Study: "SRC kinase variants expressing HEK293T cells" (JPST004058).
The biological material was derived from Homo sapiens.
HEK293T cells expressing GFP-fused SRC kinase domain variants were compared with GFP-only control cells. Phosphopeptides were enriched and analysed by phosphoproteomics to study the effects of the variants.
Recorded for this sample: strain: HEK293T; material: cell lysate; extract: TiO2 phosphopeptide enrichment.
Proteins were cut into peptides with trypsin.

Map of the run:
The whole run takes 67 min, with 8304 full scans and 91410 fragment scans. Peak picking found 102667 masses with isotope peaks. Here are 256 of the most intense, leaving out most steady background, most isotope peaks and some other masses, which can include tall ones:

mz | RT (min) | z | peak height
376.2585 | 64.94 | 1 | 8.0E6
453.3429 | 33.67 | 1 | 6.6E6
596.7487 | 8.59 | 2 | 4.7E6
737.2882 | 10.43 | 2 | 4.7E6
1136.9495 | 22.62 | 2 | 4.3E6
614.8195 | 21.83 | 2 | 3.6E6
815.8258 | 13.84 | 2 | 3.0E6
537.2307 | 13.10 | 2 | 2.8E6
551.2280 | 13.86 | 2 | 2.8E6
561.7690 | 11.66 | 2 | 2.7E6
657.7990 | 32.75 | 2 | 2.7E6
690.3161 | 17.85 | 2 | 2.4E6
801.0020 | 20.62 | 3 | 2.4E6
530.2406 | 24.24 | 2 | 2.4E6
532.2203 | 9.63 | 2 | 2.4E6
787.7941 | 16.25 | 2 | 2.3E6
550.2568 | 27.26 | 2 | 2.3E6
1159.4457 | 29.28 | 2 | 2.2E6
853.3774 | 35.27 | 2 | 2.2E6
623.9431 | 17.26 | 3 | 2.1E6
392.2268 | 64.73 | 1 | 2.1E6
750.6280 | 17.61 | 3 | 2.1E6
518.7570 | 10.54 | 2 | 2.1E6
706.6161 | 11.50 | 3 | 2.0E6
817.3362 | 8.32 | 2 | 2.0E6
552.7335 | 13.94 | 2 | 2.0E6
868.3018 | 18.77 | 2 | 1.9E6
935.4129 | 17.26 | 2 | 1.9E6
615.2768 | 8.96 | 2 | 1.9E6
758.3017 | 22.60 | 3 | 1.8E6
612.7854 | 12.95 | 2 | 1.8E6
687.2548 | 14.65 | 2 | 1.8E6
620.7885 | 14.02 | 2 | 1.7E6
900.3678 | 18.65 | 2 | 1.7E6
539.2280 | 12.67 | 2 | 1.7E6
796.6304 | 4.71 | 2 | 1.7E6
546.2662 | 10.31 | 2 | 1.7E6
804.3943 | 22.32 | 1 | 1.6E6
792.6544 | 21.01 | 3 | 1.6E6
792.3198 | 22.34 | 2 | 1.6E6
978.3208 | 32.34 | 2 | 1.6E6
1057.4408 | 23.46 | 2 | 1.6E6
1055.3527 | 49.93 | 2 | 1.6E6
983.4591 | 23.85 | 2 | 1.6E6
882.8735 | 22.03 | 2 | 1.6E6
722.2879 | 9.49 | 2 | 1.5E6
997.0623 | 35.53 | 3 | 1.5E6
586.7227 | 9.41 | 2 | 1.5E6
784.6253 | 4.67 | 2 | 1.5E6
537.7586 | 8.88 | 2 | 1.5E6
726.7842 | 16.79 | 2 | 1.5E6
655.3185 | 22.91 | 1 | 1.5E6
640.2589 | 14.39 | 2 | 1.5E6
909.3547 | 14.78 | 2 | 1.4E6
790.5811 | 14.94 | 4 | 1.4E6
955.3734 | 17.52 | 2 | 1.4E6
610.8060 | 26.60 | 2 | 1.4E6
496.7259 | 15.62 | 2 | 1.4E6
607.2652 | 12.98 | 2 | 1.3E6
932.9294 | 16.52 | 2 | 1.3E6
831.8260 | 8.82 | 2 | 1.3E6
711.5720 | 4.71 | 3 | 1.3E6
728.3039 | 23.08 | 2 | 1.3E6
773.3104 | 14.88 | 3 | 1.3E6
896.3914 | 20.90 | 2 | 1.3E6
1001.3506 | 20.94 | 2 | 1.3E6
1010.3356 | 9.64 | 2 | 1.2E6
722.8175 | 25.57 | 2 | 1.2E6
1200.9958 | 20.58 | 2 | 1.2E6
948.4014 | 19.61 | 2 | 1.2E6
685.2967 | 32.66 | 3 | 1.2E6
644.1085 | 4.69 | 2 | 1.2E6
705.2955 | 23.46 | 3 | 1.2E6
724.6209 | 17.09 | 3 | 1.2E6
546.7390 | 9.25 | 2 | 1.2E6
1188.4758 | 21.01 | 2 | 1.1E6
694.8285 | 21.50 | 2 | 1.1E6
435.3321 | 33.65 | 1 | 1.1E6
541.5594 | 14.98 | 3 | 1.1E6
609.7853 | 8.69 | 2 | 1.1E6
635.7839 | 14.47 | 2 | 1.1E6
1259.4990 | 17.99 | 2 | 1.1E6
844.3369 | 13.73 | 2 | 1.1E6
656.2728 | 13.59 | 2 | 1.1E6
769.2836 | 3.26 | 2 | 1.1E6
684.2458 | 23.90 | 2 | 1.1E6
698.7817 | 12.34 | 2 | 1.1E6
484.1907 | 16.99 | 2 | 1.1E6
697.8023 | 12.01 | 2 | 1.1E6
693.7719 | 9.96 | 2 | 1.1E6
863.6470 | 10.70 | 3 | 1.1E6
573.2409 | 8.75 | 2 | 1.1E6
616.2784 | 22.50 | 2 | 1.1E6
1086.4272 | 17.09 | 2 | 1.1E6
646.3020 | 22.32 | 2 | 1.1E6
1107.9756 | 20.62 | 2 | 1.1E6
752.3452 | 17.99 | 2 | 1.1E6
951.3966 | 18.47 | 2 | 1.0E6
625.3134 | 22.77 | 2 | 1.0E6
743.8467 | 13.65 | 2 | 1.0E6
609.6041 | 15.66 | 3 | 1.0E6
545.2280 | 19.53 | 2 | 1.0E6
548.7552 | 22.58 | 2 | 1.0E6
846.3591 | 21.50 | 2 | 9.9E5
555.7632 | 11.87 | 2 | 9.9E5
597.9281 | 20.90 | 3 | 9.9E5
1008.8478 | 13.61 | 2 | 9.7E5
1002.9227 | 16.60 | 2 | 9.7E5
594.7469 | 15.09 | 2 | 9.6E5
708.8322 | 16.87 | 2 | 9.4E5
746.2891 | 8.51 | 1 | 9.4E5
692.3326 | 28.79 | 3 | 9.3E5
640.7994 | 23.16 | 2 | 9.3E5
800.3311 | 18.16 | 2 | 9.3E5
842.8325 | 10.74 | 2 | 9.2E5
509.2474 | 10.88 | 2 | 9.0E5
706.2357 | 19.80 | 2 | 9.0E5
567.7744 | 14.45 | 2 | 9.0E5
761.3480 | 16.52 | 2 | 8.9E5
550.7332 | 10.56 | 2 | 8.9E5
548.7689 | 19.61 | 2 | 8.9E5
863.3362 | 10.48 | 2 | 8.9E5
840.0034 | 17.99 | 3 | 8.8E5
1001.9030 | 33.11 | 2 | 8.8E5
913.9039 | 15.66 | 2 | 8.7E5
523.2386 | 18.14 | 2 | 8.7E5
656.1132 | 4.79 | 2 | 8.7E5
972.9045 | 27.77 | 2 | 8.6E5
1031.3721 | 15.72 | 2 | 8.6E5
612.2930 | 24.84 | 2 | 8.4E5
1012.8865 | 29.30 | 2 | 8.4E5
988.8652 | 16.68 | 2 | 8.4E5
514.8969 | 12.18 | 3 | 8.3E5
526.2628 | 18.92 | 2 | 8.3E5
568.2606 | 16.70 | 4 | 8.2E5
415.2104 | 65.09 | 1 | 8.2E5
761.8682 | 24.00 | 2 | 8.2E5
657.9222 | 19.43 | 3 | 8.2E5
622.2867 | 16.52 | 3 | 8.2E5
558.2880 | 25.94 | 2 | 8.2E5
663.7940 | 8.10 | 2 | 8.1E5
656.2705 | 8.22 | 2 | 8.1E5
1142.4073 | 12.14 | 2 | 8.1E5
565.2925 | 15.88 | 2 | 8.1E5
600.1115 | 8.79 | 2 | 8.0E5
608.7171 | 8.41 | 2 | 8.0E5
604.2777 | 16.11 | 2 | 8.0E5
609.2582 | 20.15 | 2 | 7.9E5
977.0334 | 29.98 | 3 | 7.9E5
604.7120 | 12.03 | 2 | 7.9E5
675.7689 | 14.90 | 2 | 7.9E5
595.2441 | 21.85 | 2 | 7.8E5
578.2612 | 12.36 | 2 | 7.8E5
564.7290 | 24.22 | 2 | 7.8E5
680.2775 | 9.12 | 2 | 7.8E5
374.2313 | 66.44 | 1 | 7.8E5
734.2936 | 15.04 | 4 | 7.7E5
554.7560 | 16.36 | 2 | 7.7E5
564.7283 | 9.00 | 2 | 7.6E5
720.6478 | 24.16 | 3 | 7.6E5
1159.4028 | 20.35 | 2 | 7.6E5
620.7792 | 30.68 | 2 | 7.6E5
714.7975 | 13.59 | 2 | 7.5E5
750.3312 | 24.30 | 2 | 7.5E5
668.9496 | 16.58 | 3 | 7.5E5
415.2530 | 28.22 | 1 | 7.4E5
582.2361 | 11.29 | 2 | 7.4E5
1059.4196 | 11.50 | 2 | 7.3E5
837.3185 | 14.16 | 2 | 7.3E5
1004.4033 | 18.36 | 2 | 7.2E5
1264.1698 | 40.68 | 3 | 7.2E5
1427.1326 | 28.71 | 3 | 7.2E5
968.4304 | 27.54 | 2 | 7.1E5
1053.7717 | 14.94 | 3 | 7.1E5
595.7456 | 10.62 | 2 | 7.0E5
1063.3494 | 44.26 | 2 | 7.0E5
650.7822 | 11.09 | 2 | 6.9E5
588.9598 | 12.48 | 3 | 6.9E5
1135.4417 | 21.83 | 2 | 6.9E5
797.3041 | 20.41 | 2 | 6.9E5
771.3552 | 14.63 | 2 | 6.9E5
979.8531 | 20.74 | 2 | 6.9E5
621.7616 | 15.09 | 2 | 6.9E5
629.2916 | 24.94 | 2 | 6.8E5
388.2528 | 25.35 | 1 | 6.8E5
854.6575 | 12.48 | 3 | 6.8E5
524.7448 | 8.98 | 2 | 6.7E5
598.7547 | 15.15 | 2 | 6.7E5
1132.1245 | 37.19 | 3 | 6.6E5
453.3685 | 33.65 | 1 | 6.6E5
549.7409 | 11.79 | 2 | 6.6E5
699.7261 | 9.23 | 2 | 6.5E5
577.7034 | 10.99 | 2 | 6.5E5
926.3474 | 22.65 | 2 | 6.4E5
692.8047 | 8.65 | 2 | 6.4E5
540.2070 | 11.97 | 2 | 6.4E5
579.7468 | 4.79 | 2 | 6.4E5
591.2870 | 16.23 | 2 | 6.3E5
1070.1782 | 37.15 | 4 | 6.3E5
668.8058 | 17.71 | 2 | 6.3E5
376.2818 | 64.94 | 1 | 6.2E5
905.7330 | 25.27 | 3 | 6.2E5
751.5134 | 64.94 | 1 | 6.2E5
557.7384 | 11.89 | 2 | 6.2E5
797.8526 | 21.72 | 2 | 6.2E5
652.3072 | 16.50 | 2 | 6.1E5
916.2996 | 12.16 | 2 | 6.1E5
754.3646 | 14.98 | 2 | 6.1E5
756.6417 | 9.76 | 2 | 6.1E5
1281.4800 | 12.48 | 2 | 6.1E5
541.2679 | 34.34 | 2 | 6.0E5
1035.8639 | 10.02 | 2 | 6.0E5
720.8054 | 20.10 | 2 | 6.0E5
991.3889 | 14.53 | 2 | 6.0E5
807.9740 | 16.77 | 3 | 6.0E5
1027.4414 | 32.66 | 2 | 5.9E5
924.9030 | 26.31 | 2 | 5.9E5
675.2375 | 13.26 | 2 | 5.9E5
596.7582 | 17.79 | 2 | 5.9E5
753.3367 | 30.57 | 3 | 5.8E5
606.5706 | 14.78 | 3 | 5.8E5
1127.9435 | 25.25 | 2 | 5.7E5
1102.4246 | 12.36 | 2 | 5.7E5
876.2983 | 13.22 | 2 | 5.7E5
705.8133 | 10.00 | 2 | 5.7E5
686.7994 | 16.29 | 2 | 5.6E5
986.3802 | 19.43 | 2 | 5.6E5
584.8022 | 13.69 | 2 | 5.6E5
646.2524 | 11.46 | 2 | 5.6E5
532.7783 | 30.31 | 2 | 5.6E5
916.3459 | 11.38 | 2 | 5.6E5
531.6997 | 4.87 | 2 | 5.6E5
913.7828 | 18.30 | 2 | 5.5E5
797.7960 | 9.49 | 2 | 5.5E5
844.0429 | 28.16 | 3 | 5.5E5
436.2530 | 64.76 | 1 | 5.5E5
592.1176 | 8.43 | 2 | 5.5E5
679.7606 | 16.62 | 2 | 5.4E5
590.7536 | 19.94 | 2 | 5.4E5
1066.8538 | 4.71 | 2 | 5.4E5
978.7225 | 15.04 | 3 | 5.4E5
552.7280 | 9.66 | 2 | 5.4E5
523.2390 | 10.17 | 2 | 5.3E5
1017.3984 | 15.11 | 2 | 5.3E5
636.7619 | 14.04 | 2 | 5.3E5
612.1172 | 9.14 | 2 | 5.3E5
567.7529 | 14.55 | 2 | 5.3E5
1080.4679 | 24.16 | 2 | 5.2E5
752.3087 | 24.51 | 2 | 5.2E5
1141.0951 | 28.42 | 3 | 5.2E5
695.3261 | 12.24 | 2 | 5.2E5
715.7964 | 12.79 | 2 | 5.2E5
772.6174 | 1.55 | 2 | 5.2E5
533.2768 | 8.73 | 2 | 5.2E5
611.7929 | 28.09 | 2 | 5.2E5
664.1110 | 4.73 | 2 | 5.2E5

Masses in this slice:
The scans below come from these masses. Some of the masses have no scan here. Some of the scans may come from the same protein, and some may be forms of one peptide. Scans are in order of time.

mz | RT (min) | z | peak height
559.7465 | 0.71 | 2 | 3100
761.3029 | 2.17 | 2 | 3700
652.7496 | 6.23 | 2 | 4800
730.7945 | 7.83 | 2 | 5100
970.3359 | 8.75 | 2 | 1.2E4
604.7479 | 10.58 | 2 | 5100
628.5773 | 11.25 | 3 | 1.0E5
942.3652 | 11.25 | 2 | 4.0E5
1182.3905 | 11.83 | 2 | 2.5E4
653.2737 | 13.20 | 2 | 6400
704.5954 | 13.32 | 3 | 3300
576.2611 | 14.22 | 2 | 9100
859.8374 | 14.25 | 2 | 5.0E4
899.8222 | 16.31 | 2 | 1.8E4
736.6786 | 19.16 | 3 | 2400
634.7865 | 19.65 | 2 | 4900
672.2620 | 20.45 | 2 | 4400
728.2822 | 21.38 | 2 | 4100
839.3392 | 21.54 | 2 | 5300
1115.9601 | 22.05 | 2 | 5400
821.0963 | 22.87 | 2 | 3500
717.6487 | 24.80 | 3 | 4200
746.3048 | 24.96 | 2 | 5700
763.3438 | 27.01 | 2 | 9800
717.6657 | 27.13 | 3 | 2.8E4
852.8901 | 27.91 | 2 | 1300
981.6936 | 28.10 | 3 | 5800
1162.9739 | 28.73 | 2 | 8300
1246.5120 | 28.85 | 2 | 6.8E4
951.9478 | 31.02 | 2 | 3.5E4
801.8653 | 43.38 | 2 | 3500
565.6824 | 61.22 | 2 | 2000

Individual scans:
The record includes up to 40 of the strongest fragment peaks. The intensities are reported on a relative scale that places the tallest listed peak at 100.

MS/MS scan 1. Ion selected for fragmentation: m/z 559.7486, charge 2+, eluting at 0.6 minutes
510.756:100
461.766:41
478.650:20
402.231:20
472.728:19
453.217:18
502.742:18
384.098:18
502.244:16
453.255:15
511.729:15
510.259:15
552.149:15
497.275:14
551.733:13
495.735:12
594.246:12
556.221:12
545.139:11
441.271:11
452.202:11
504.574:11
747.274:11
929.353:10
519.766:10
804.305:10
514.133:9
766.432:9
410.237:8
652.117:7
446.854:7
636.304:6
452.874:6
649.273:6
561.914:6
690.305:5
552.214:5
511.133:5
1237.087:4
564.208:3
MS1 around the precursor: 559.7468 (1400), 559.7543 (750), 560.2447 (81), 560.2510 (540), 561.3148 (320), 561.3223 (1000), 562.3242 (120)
Interpretation: [-17.0265]-QFPPS[+79.9663]PSAPK
Probability: 85%
Ions assigned:
510.76	p-H3PO4++
402.23	y4
453.22	b4
804.31	b7

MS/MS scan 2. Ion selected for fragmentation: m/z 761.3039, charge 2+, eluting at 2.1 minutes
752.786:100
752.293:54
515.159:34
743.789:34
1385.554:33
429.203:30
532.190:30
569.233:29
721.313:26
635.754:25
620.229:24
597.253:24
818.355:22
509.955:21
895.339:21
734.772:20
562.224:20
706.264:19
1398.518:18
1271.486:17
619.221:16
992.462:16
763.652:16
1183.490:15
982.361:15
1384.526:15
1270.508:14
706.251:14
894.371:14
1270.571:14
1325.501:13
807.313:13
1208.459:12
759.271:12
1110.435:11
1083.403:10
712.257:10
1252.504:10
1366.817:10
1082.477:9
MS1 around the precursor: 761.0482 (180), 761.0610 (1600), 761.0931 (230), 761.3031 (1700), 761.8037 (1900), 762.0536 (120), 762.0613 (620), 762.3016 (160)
Interpretation: HNSTTSSTSSGGY[+79.9663]R
Probability: 90%
Ions assigned:
752.79	p-NH3++
752.29	p-H2O++
515.16	y4-NH3
532.19	y4
635.75	y12++
619.22	y5
1384.53	y13
1270.51	y12
706.25	y6
807.31	y7
1252.50	y12-H2O

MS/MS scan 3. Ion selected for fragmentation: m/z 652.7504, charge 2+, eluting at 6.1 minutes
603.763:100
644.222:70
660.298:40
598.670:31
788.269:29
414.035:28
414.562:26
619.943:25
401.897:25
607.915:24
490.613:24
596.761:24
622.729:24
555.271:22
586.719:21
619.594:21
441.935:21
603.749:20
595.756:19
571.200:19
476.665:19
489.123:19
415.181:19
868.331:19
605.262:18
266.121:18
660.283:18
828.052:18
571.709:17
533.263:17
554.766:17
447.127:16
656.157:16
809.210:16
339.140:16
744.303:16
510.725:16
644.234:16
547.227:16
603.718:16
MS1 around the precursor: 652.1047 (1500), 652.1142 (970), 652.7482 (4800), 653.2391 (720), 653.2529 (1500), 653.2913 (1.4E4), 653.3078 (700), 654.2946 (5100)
Interpretation: AKS[+79.9663]PT[+79.9663]PDGSER
Probability: 60%
Ions assigned:
603.76	p-H3PO4++
660.30	y6
339.14	a3
644.23	p-NH3++
547.23	b5-H3PO4

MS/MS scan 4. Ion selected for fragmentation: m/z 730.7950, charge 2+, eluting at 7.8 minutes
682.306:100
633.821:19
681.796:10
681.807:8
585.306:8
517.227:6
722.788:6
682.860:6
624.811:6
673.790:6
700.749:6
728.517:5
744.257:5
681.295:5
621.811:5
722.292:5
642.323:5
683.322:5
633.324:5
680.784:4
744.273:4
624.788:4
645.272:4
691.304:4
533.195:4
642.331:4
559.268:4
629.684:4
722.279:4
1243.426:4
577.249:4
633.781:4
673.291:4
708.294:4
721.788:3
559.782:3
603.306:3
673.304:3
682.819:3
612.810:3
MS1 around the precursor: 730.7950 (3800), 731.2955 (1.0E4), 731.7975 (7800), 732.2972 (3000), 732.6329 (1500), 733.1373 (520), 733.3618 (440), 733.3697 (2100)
Interpretation: DFVASIDAT[+79.9663]Y[+79.9663]AK
Probability: 45%
Other candidates: DFVAS[+79.9663]IDAT[+79.9663]YAK [25%]; DFVAS[+79.9663]IDATY[+79.9663]AK [20%]
Ions assigned, taking the likeliest candidate:
681.81	p-H3PO4++
722.79	p-H2O++ 2nd isotope
673.79	y11++ isotope
722.29	p-H2O++ isotope
633.32	b6
722.28	p-NH3++
1243.43	b10
673.29	y11++
721.79	p-H2O++

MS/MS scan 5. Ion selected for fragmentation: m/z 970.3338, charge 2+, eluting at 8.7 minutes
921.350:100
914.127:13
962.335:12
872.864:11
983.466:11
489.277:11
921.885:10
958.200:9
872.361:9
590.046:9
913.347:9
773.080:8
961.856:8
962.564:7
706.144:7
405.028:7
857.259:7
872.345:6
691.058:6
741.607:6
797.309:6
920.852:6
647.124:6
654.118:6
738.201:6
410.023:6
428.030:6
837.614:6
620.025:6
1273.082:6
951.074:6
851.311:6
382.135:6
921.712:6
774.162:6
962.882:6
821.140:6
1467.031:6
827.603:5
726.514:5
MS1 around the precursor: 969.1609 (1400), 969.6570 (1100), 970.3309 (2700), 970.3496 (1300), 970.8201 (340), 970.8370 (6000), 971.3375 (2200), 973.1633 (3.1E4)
Interpretation: GS[+79.9663]GS[+79.9663]EQEGEDEEGGERK
Probability: 60%
Ions assigned:
921.35	p-H3PO4++
489.28	y4
706.14	b6

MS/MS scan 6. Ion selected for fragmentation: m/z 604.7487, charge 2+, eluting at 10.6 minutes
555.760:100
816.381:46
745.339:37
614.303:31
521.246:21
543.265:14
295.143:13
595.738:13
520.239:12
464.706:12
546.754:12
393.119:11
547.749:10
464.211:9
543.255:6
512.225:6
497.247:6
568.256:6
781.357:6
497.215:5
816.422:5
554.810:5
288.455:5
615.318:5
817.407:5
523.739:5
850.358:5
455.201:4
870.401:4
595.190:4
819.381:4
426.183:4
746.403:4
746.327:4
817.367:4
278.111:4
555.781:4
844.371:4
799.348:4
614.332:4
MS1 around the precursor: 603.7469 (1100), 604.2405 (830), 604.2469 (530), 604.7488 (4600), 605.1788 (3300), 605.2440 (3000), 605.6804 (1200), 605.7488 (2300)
Interpretation: S[+79.9663]PQAMASHGSR
Probability: 99%
Ions assigned:
555.76	p-H3PO4++
816.38	y8
745.34	y7
614.30	y6
521.25	y10++
543.27	y5
295.14	b3-H3PO4
595.74	p-H2O++
393.12	b3
464.21	y9-NH3++
568.26	b6-H3PO4
497.22	b5-H3PO4
595.19	b5
799.35	y8-NH3

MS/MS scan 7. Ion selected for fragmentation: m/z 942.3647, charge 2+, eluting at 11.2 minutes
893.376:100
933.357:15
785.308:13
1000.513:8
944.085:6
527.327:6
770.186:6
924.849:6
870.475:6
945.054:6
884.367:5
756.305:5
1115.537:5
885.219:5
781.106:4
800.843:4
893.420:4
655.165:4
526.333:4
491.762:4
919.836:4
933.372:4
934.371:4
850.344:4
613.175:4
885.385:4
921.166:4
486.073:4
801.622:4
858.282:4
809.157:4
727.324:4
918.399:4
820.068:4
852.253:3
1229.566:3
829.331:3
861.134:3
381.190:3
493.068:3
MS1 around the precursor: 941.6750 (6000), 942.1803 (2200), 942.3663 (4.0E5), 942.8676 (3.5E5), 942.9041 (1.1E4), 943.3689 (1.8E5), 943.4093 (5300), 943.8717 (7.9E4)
Interpretation: GEEGS[+79.9663]DDDETENGPKPK
Probability: 90%
Ions assigned:
893.38	p-H3PO4++
933.36	p-H2O++
770.19	b7
870.48	y8
756.31	y13++
885.22	b8
655.17	b6
526.33	y5
1229.57	y11

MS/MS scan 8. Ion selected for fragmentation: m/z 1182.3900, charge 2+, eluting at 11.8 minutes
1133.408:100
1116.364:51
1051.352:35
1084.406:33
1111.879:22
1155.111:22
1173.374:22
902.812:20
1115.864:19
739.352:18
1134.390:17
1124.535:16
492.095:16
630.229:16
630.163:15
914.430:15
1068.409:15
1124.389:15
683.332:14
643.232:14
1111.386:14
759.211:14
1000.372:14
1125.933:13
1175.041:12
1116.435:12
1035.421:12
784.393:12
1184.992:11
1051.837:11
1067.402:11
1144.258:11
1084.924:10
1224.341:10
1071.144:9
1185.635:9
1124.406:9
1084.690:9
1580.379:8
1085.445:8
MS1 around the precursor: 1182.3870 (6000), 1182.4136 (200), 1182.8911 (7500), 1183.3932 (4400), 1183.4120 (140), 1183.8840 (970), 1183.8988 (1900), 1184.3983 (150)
Interpretation: KPAQEETEETS[+79.9663]S[+79.9663]QES[+79.9663]AEED
Probability: 30%
Other candidates: KPAQEETEET[+79.9663]S[+79.9663]SQES[+79.9663]AEED [15%]; KPAQEETEET[+79.9663]SS[+79.9663]QES[+79.9663]AEED [15%]; KPAQEETEET[+79.9663]S[+79.9663]S[+79.9663]QESAEED [10%]
Ions assigned, taking the likeliest candidate:
1133.41	p-H3PO4++
1051.35	b17++
1173.37	p-H2O++
1115.86	b18++
630.16	y5
683.33	b6
759.21	y6
784.39	b7
1224.34	y10-H3PO4
1580.38	y12

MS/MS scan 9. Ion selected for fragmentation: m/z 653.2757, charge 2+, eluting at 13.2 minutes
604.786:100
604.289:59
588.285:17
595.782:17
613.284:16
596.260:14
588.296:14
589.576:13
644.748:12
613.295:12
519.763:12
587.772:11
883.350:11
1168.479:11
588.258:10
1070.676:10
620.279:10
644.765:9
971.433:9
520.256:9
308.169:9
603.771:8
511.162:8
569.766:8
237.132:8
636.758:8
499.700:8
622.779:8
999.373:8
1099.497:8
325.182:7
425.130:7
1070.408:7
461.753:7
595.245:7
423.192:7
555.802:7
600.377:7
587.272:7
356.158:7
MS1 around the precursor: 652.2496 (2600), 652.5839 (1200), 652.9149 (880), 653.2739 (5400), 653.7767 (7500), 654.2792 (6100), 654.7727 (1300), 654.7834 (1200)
Interpretation: HVADAGS[+79.9663]PGMQR
Probability: 70%
Ions assigned:
604.29	p-H3PO4++
588.30	y5
883.35	y8
1168.48	y11
620.28	b7-H3PO4
644.77	p-NH3++
971.43	y10-H3PO4
308.17	b3
237.13	b2
499.70	y9++
423.19	b4

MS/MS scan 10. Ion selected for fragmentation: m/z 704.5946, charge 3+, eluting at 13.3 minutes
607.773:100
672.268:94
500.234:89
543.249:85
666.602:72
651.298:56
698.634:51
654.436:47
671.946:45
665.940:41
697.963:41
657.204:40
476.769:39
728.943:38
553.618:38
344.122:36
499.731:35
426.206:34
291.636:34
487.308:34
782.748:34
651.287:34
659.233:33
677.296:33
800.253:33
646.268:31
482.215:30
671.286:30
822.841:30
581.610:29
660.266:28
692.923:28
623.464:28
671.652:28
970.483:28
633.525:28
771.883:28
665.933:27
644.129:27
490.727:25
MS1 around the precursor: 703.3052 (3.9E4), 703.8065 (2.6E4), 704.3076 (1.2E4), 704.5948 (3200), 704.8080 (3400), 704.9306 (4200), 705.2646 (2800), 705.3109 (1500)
Interpretation: RGGHSSVSTESESSS[+79.9663]FHS[+79.9663]S
Probability: 40%
Other candidates: RGGHSSVSTESESS[+79.9663]S[+79.9663]FHSS [25%]; RGGHSSVSTESESS[+79.9663]SFHS[+79.9663]S [20%]
Ions assigned, taking the likeliest candidate:
607.77	b12++
543.25	b11++
671.95	p-H3PO4+++
499.73	b10++
426.21	b9-H2O++
291.64	b6++
651.29	b13++
800.25	y7-H3PO4
490.73	b10-H2O++

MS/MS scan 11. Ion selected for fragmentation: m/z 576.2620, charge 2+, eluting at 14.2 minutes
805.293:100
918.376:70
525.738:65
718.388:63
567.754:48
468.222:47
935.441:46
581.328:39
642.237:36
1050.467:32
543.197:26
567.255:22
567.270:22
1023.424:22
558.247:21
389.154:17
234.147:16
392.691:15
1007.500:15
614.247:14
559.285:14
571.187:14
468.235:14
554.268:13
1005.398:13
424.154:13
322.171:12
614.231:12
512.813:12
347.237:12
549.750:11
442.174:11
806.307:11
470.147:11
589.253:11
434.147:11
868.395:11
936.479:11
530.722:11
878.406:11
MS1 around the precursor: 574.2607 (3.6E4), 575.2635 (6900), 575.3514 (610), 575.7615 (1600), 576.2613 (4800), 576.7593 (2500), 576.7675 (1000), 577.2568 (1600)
Interpretation: TDGC[+57.0215]HAYLSK
Probability: 99%
Ions assigned:
805.29	b7
918.38	b8
525.74	y9++
718.39	y6
567.75	p-NH3++
468.22	y8++
935.44	y8
581.33	y5
642.24	b6
1050.47	y9
543.20	a5
567.26	p-H2O++
234.15	y2
571.19	b5
1005.40	b9
614.23	a6
470.15	int DGC[+57.0215]H
878.41	y7

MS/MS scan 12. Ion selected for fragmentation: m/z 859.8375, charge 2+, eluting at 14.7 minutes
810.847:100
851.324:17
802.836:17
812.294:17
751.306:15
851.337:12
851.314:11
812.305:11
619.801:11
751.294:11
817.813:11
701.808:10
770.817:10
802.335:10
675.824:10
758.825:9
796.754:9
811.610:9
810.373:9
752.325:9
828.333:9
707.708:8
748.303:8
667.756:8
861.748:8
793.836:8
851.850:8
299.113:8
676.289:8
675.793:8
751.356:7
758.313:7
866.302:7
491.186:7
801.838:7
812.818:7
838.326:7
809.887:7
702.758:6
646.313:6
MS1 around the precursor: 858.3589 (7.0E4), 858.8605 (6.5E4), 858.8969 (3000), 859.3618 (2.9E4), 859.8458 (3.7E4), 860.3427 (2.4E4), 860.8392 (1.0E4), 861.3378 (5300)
Interpretation: NSS[+79.9663]PEDRYEEQER
Probability: 45%
Other candidates: NS[+79.9663]SPEDRYEEQER [15%]
Ions assigned, taking the likeliest candidate:
810.85	p-H3PO4++
851.32	p-NH3++
676.29	y10++ isotope
675.79	y10++
866.30	b7

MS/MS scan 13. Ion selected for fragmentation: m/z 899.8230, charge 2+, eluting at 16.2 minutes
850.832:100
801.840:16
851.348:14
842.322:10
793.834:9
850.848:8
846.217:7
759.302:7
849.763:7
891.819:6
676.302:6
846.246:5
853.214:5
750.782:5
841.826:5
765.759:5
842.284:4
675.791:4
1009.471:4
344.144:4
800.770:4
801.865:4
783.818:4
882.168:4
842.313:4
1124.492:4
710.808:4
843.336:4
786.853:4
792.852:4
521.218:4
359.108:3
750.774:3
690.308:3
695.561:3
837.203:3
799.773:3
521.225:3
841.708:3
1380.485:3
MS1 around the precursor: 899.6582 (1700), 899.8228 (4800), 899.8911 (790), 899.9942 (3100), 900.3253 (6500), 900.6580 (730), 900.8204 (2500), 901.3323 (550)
Interpretation: NS[+79.9663]S[+79.9663]PEDRYEEQER
Probability: 90%
Ions assigned:
850.83	p-H3PO4++
759.30	y11++
750.78	y11-NH3++
675.79	y10++
1009.47	y7
1124.49	y8
690.31	y5

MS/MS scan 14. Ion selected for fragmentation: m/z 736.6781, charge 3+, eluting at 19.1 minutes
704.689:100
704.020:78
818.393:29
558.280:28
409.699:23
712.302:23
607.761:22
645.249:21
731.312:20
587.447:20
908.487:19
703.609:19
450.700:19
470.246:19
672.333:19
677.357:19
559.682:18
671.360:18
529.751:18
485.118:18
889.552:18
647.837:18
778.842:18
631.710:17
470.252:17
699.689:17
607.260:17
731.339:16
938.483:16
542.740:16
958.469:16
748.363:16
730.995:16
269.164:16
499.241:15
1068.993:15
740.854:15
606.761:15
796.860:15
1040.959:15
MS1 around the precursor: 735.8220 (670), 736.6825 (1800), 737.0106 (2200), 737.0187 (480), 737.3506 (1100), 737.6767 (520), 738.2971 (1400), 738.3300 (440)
Interpretation: KS[+79.9663]PSRLS[+79.9663]PAQGPPQPQSSAK
Probability: 45%
Other candidates: KSPS[+79.9663]RLS[+79.9663]PAQGPPQPQSSAK [10%]; KS[+79.9663]PS[+79.9663]RLSPAQGPPQPQSSAK [5%]
Ions assigned, taking the likeliest candidate:
704.02	p-H3PO4+++
818.39	b7-H3PO4
409.70	b7-H3PO4++
607.76	b10++ 2nd isotope
470.25	y9++
607.26	b10++ isotope
542.74	b9++
731.00	p-NH3+++
606.76	b10++

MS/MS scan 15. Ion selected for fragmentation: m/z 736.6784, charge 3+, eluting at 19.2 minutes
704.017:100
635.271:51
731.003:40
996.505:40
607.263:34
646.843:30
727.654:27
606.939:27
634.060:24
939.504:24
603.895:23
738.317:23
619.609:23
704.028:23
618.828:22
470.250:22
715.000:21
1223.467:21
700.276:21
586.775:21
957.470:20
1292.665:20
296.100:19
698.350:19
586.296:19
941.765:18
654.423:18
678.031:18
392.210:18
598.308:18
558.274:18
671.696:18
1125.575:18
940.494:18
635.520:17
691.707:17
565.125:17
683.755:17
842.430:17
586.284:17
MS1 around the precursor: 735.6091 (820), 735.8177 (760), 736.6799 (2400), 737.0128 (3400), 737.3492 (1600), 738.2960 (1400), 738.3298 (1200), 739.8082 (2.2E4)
Interpretation: KS[+79.9663]PSRLS[+79.9663]PAQGPPQPQSSAK
Probability: 60%
Other candidates: KS[+79.9663]PS[+79.9663]RLSPAQGPPQPQSSAK [20%]; KSPS[+79.9663]RLS[+79.9663]PAQGPPQPQSSAK [10%]
Ions assigned, taking the likeliest candidate:
704.02	p-H3PO4+++
635.27	b11++
731.00	p-NH3+++
996.51	y10
646.84	y13++
939.50	y9
470.25	y9++
1292.67	y13
296.10	b2
392.21	y4
598.31	y12++
842.43	y8
586.28	b11-H3PO4++

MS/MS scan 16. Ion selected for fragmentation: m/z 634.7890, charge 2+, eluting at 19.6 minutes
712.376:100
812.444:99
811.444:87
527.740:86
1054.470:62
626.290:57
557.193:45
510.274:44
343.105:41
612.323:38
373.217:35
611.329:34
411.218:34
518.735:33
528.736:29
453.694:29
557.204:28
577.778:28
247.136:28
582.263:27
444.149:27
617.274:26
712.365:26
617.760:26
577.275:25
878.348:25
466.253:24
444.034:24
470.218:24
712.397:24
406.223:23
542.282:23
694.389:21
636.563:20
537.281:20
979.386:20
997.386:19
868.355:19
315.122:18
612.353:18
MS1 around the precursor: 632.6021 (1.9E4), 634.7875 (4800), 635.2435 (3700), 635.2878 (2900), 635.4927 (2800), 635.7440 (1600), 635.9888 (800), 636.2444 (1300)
Interpretation: DVY[+79.9663]VTTHTPR
Probability: 99%
Ions assigned:
712.38	y6
811.44	y7
527.74	y8++
1054.47	y8
510.27	y4
343.11	int VY[+79.9663]
373.22	y3
611.33	y5
518.74	y8-H2O++
557.20	b4
577.78	y9++ isotope
577.28	y9++
878.35	b7-H2O
406.22	y7++
979.39	b8-H2O
997.39	b8

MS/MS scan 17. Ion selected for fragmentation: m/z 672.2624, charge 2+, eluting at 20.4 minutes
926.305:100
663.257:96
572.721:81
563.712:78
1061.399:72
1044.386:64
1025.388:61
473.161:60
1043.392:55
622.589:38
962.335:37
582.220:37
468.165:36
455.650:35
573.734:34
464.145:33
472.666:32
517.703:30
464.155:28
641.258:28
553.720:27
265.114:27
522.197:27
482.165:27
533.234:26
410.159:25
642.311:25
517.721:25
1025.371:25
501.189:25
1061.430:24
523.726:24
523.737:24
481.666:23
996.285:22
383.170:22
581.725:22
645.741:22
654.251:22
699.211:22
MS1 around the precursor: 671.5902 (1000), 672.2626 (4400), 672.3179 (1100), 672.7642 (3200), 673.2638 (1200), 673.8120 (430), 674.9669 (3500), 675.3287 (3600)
Interpretation: EGHS[+79.9663]PEGSTVTY
Probability: 30%
Ions assigned:
663.26	p-H2O++
572.72	b11-H2O++
1061.40	b10
1044.39	b10-H2O isotope
1043.39	b10-H2O
962.34	b9
472.67	b9-H2O++
265.11	y2-H2O
522.20	b10-H2O++
482.17	b9++ isotope
481.67	b9++
581.73	b11++
699.21	b6-H2O

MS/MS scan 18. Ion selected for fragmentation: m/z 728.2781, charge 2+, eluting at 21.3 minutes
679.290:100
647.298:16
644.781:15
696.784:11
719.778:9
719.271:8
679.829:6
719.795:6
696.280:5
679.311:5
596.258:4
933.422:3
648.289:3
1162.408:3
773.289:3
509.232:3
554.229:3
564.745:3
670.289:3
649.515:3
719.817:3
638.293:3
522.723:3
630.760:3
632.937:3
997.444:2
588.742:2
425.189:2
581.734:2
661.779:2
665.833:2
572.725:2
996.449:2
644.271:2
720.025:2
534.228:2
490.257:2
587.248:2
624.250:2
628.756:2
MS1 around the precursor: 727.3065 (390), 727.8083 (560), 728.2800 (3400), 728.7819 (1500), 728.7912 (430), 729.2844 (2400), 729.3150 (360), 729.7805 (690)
Interpretation: S[+79.9663]PEEHLEEMM[+15.9949]K
Probability: 75%
Other candidates: S[+79.9663]PEEHLEEM[+15.9949]MK [20%]
Ions assigned, taking the likeliest candidate:
679.29	p-H3PO4++
644.78	y10++
719.78	p-NH3++
719.27	p-H2O++
696.28	p-CH4SO++
596.26	y9++
933.42	y7
1162.41	b9
773.29	b6
554.23	y4
522.72	y8-H2O++
425.19	y3
587.25	y9-H2O++

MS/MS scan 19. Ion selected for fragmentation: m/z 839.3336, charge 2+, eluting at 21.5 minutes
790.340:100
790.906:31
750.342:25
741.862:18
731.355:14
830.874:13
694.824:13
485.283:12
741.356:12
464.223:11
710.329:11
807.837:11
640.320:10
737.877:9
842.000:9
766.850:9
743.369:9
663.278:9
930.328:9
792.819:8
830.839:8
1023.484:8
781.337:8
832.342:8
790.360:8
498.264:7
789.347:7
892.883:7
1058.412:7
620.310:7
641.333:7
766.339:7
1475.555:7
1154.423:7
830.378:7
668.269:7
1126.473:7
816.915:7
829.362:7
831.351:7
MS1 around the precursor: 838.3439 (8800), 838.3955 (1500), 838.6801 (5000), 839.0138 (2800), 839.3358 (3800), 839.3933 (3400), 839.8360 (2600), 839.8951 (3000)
Interpretation: SLEC[+57.0215]RS[+79.9663]DPES[+79.9663]PIK
Probability: 30%
Other candidates: S[+79.9663]LEC[+57.0215]RSDPES[+79.9663]PIK [25%]
Ions assigned, taking the likeliest candidate:
790.34	p-H3PO4++
750.34	y6
1154.42	b9

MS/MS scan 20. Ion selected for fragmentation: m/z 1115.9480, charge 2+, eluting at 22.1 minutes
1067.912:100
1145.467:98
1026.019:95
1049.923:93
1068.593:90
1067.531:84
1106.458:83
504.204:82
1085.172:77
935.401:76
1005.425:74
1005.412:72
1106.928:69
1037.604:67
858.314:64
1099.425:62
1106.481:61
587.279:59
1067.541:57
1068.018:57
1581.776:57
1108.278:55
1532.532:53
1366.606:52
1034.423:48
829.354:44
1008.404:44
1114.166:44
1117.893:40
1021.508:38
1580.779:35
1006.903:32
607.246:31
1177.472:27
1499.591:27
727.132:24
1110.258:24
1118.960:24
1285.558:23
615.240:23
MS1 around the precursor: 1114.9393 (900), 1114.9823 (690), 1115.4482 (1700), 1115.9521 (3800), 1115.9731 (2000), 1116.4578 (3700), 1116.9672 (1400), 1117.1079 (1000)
Interpretation: not identified

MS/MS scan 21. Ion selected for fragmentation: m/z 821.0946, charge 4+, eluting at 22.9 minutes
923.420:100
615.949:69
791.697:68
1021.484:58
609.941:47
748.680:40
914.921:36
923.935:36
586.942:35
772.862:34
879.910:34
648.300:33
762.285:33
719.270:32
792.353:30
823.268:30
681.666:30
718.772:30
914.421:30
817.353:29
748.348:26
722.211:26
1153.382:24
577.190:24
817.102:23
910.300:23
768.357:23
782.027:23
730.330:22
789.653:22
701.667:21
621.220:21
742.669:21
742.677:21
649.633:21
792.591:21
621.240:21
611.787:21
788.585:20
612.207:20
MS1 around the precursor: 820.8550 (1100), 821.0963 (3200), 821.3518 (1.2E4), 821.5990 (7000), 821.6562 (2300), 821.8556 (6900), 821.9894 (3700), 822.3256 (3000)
Interpretation: SPSPSSPAAVNHHSSSDISPVSNESTSS[+79.9663]S[+79.9663]PGK
Probability: 40%
Other candidates: SPSPSSPAAVNHHSSSDISPVSNESTS[+79.9663]SS[+79.9663]PGK [30%]; SPSPSSPAAVNHHSSSDISPVSNESTS[+79.9663]S[+79.9663]SPGK [5%]
Ions assigned, taking the likeliest candidate:
923.42	b19++
615.95	b19+++
1021.48	b21++
748.68	b23+++ isotope
914.92	b19-NH3++
586.94	b18+++
879.91	b18++
648.30	b20+++
762.29	y14++
719.27	y13++ isotope
823.27	y7
718.77	y13++
914.42	b19-H2O++
748.35	b23+++
722.21	y6
1153.38	y10
577.19	y10++
910.30	y8

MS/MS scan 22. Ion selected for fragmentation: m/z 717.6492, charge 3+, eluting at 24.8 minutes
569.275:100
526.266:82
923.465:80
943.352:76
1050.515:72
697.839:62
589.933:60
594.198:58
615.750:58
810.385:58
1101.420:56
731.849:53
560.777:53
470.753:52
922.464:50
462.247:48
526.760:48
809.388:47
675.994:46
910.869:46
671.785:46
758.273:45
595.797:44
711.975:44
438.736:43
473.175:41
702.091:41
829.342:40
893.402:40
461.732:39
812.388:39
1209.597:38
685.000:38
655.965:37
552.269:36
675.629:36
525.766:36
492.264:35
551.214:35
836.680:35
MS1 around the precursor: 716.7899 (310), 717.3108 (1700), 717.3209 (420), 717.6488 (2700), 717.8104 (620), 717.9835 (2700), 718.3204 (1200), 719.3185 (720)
Interpretation: IHVSDQELQSANAS[+79.9663]VDDSR
Probability: 70%
Other candidates: IHVSDQELQSANASVDDS[+79.9663]R [20%]
Ions assigned, taking the likeliest candidate:
569.28	b10++
943.35	y8
1050.52	b9
1101.42	y10
731.85	b14-H3PO4++
560.78	b10-NH3++
922.46	b8
809.39	b7
671.79	y12++
758.27	y6
595.80	b11-H2O++
711.98	p-NH3+++
461.73	b8++
685.00	p-H3PO4+++
552.27	b5
525.77	b9++
551.21	y10++

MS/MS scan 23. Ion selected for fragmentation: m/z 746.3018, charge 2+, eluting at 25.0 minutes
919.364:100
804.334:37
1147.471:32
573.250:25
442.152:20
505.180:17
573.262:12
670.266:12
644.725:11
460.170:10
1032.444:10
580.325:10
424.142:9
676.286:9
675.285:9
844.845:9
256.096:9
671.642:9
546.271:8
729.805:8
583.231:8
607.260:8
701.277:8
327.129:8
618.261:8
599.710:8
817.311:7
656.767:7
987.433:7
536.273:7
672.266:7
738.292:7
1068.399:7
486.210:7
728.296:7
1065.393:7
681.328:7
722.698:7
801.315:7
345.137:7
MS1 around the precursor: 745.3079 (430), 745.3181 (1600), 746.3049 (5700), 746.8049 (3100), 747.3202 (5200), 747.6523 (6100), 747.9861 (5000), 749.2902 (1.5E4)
Interpretation: GSEADIDEGLY[+79.9663]SR
Probability: 99%
Ions assigned:
919.36	y7
804.33	y6
1147.47	y9
573.25	b6
442.15	b5-H2O
505.18	y3
670.27	b7-H2O
460.17	b5
1032.44	y8
675.29	y5
256.10	b3-H2O
327.13	b4-H2O
618.26	y4
817.31	b8
987.43	b10
345.14	b4

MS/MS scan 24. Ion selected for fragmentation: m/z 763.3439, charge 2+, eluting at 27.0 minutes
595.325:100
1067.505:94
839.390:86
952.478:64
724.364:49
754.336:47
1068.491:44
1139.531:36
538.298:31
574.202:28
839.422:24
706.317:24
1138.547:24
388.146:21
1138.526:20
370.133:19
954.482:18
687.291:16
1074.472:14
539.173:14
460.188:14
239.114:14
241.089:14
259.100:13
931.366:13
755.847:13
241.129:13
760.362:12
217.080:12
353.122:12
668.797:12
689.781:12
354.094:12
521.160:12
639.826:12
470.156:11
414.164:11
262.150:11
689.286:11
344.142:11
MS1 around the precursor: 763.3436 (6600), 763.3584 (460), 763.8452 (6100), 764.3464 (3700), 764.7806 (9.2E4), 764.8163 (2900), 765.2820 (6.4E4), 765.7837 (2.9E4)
Interpretation: NGSEADIDEGLYSR
Probability: 99%
Ions assigned:
595.33	y5
1067.51	y9
839.39	y7
952.48	y8
724.36	y6
754.34	p-H2O++
538.30	y4
574.20	b6
706.32	y13++
1138.55	y10
388.15	b4
370.13	b4-H2O
687.29	b7
241.09	b3-H2O
259.10	b3
931.37	b9
217.08	int SE
668.80	y12-H2O++
262.15	y2

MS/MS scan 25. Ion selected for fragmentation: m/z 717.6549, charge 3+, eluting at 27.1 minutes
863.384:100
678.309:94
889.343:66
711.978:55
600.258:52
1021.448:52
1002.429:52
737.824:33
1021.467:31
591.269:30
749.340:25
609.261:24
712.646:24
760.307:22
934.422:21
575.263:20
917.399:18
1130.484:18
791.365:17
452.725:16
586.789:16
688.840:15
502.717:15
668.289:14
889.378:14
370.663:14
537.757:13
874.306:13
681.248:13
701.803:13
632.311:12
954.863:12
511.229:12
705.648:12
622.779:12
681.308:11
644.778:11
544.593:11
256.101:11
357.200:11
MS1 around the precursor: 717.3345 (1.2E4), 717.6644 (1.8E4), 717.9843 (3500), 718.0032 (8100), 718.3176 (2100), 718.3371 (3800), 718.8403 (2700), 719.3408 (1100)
Interpretation: IHVS[+79.9663]DQELQSANASVDDSR
Probability: 99%
Ions assigned:
863.38	y8
678.31	y6
889.34	b7
711.98	p-NH3+++
600.26	b10-H2O++
1021.45	y10
1002.43	b8
591.27	y5
749.34	y7
609.26	b10++
760.31	b6
934.42	y9
575.26	y11++
917.40	y9-NH3
1130.48	b9
791.37	b7-H3PO4
452.73	b8-H3PO4++
502.72	y10-NH3++
701.80	b12++
511.23	y10++
644.78	b11++

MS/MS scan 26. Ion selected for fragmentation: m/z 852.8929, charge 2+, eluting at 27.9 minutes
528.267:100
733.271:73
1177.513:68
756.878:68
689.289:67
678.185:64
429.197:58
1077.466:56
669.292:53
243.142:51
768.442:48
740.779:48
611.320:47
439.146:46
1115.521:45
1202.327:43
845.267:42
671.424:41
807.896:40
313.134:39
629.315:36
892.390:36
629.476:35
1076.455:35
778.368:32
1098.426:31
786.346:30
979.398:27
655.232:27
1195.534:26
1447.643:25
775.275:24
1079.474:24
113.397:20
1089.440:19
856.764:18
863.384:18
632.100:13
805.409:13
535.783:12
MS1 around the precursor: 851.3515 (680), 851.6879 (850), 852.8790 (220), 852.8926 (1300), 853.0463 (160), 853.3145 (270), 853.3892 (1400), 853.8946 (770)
Interpretation: LEGEVTPNSLSTSY[+79.9663]K
Probability: 85%
Ions assigned:
528.27	b5
1177.51	y10
429.20	b4
629.32	b6
1076.46	y9
979.40	y8

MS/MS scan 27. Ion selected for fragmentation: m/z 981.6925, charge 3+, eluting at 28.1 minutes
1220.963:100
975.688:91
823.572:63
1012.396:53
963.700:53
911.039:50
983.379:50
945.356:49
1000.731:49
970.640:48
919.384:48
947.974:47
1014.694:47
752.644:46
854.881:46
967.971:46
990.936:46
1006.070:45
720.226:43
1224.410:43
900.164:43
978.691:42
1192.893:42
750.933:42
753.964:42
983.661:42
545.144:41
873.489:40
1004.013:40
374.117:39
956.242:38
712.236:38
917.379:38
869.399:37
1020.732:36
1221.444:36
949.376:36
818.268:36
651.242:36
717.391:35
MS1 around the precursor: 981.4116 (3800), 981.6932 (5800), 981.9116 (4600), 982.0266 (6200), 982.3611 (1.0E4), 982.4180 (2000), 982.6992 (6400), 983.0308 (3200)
Interpretation: EDEEDEEDDDVS[+79.9663]HVDEEDC[+57.0215]LGVQR
Probability: 60%
Ions assigned:
1220.96	y20++
975.69	p-H2O+++
919.38	y15++
374.12	b3

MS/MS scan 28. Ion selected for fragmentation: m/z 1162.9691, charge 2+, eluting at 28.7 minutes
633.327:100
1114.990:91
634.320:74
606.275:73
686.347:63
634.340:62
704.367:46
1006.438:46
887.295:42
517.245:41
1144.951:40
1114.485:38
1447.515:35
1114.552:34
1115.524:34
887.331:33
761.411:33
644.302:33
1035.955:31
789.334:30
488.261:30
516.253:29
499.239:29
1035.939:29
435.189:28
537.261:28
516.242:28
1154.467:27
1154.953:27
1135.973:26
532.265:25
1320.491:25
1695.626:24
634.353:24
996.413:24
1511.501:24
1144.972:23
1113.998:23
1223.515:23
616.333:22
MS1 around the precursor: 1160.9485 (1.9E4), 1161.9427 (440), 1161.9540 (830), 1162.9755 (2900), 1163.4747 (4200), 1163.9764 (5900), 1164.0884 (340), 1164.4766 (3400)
Interpretation: ADFTVVAGDEGSSTTGGS[+79.9663]SEENK
Probability: 65%
Other candidates: ADFTVVAGDEGSSTTGGSS[+79.9663]EENK [15%]
Ions assigned, taking the likeliest candidate:
633.33	b6
606.28	y5
686.35	b7-H2O
704.37	b7
887.33	y8
789.33	y8-H3PO4
435.19	b4
516.24	b5-H2O
1154.47	p-NH3++
1320.49	y13
996.41	y20++
1114.00	p-H3PO4++

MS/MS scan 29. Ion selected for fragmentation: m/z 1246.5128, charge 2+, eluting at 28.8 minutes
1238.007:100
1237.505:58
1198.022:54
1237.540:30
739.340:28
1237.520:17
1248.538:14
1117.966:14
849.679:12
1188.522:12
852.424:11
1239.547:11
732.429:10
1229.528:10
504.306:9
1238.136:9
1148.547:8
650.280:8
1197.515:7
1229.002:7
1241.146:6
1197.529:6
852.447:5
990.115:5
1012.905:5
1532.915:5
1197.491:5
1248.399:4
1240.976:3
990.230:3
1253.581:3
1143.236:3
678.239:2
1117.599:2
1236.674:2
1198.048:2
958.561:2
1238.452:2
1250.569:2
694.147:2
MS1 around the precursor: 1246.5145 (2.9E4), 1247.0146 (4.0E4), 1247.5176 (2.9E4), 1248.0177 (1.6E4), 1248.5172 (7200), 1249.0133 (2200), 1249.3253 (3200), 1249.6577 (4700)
Interpretation: unassigned

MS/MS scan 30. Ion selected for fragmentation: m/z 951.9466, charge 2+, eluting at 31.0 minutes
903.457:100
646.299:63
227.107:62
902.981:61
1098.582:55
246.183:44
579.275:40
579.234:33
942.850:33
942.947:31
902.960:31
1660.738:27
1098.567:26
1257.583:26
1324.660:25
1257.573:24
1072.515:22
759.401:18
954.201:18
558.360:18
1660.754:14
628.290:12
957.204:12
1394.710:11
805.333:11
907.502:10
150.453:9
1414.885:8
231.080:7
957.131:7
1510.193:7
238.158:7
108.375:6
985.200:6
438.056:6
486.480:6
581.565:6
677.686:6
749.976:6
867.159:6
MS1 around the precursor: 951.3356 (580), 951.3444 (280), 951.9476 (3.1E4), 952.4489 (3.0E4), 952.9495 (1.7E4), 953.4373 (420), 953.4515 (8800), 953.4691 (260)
Interpretation: S[+79.9663]RPASPEPELLPEADSK
Probability: 40%
Other candidates: SRPAS[+79.9663]PEPELLPEADSK [25%]
Ions assigned, taking the likeliest candidate:
646.30	y6
579.28	int PASPEP
579.23	b5
942.95	p-H2O++
902.96	p-H3PO4++
1098.57	y10
1257.58	b11
1324.66	y12
759.40	y7
628.29	y6-H2O
805.33	b7

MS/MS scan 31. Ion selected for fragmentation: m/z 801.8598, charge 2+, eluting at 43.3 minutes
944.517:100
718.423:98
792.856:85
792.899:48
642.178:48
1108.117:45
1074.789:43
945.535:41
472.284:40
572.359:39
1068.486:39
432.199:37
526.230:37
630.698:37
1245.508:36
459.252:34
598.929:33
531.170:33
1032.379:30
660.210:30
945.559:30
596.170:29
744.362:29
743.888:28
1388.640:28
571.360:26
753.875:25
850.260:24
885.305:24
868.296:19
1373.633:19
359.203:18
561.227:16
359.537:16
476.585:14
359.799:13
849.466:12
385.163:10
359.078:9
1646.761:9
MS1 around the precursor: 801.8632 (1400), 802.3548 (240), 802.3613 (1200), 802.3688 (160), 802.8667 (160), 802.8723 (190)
Interpretation: DPGPT[+79.9663]RT[+79.9663]FTVVPR
Probability: 45%
Other candidates: QS[+79.9663]SFEPEFVISPR [25%]
Ions assigned, taking the likeliest candidate:
718.42	y6
792.86	p-H2O++
1032.38	b8
571.36	y5
885.31	b7

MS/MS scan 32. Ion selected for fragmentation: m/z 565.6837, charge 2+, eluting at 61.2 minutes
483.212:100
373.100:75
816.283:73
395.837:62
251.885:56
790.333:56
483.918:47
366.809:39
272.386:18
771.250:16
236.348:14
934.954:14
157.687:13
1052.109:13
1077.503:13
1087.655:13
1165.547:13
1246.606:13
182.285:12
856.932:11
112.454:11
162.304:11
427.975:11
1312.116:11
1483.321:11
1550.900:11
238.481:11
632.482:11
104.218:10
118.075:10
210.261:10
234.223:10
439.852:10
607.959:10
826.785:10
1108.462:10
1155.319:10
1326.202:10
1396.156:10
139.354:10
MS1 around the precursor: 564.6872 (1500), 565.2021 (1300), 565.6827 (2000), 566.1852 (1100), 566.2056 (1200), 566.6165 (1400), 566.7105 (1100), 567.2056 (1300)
Interpretation: unassigned

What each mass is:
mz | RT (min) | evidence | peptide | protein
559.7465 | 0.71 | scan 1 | [-17.0265]-QFPPS[+79.9663]PSAPK | PEX14
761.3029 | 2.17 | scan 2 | HNSTTSSTSSGGY[+79.9663]R | ABI1
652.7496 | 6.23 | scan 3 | AKS[+79.9663]PT[+79.9663]PDGSER (uncertain) | YTHDC1, if the peptide is right
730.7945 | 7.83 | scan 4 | DFVASIDAT[+79.9663]Y[+79.9663]AK (site uncertain) | MCM3
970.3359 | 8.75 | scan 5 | GS[+79.9663]GS[+79.9663]EQEGEDEEGGERK (uncertain) | CTR9, if the peptide is right
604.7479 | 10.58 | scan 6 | S[+79.9663]PQAMASHGSR | FAT4 (or a close relative)
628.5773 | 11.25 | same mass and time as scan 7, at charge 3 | GEEGS[+79.9663]DDDETENGPKPK | CTR9
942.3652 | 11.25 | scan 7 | GEEGS[+79.9663]DDDETENGPKPK | CTR9
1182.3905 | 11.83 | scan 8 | KPAQEETEETS[+79.9663]S[+79.9663]QES[+79.9663]AEED (only a guess) | HMGA2, if the peptide is right
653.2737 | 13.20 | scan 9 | HVADAGS[+79.9663]PGMQR (uncertain) | KIF1A, if the peptide is right
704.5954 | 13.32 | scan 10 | RGGHSSVSTESESSS[+79.9663]FHS[+79.9663]S (only a guess) | CXCR4, if the peptide is right
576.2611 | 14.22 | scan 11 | TDGC[+57.0215]HAYLSK | CAP1
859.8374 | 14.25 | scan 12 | NSS[+79.9663]PEDRYEEQER (only a guess) | CWC22, if the peptide is right
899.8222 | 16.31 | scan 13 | NS[+79.9663]S[+79.9663]PEDRYEEQER | CWC22
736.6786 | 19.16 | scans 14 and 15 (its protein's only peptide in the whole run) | KS[+79.9663]PSRLS[+79.9663]PAQGPPQPQSSAK (site uncertain) | WDR91 (rests on one peptide)
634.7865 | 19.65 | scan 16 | DVY[+79.9663]VTTHTPR | RNF4
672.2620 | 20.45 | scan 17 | EGHS[+79.9663]PEGSTVTY (only a guess) | PEX14, if the peptide is right
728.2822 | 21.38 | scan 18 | S[+79.9663]PEEHLEEMM[+15.9949]K (site uncertain) | BAZ1B
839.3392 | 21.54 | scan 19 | SLEC[+57.0215]RS[+79.9663]DPES[+79.9663]PIK (only a guess) | EHBP1, if the peptide is right
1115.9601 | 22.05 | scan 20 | unknown | -
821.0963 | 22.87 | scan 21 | SPSPSSPAAVNHHSSSDISPVSNESTSS[+79.9663]S[+79.9663]PGK (only a guess) | PEX14, if the peptide is right
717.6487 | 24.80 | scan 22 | IHVSDQELQSANAS[+79.9663]VDDSR (site uncertain) | UBA1
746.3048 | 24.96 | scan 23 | GSEADIDEGLY[+79.9663]SR | UBA1
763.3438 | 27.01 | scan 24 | NGSEADIDEGLYSR | UBA1
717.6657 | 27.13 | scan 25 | IHVS[+79.9663]DQELQSANASVDDSR | UBA1
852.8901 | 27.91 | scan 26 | LEGEVTPNSLSTSY[+79.9663]K | ANKHD1
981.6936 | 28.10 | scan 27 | EDEEDEEDDDVS[+79.9663]HVDEEDC[+57.0215]LGVQR (uncertain) | PEX14, if the peptide is right
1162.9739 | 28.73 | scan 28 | ADFTVVAGDEGSSTTGGS[+79.9663]SEENK (uncertain) | LIG3, if the peptide is right
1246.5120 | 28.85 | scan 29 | unknown | -
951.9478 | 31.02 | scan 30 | S[+79.9663]RPASPEPELLPEADSK (only a guess) | KIF1A, if the peptide is right
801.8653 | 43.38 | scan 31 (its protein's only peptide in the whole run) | DPGPT[+79.9663]RT[+79.9663]FTVVPR (only a guess) | TM2D3, if the peptide is right (rests on one peptide)
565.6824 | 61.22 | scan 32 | unknown | -

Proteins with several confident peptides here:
- Scans 22, 23, 24 and 25: 3 peptides of Ubiquitin-like modifier-activating enzyme 1 (UBA1, P22314). These scans cover residues 44-57 and 807-825 of its 1058 residues.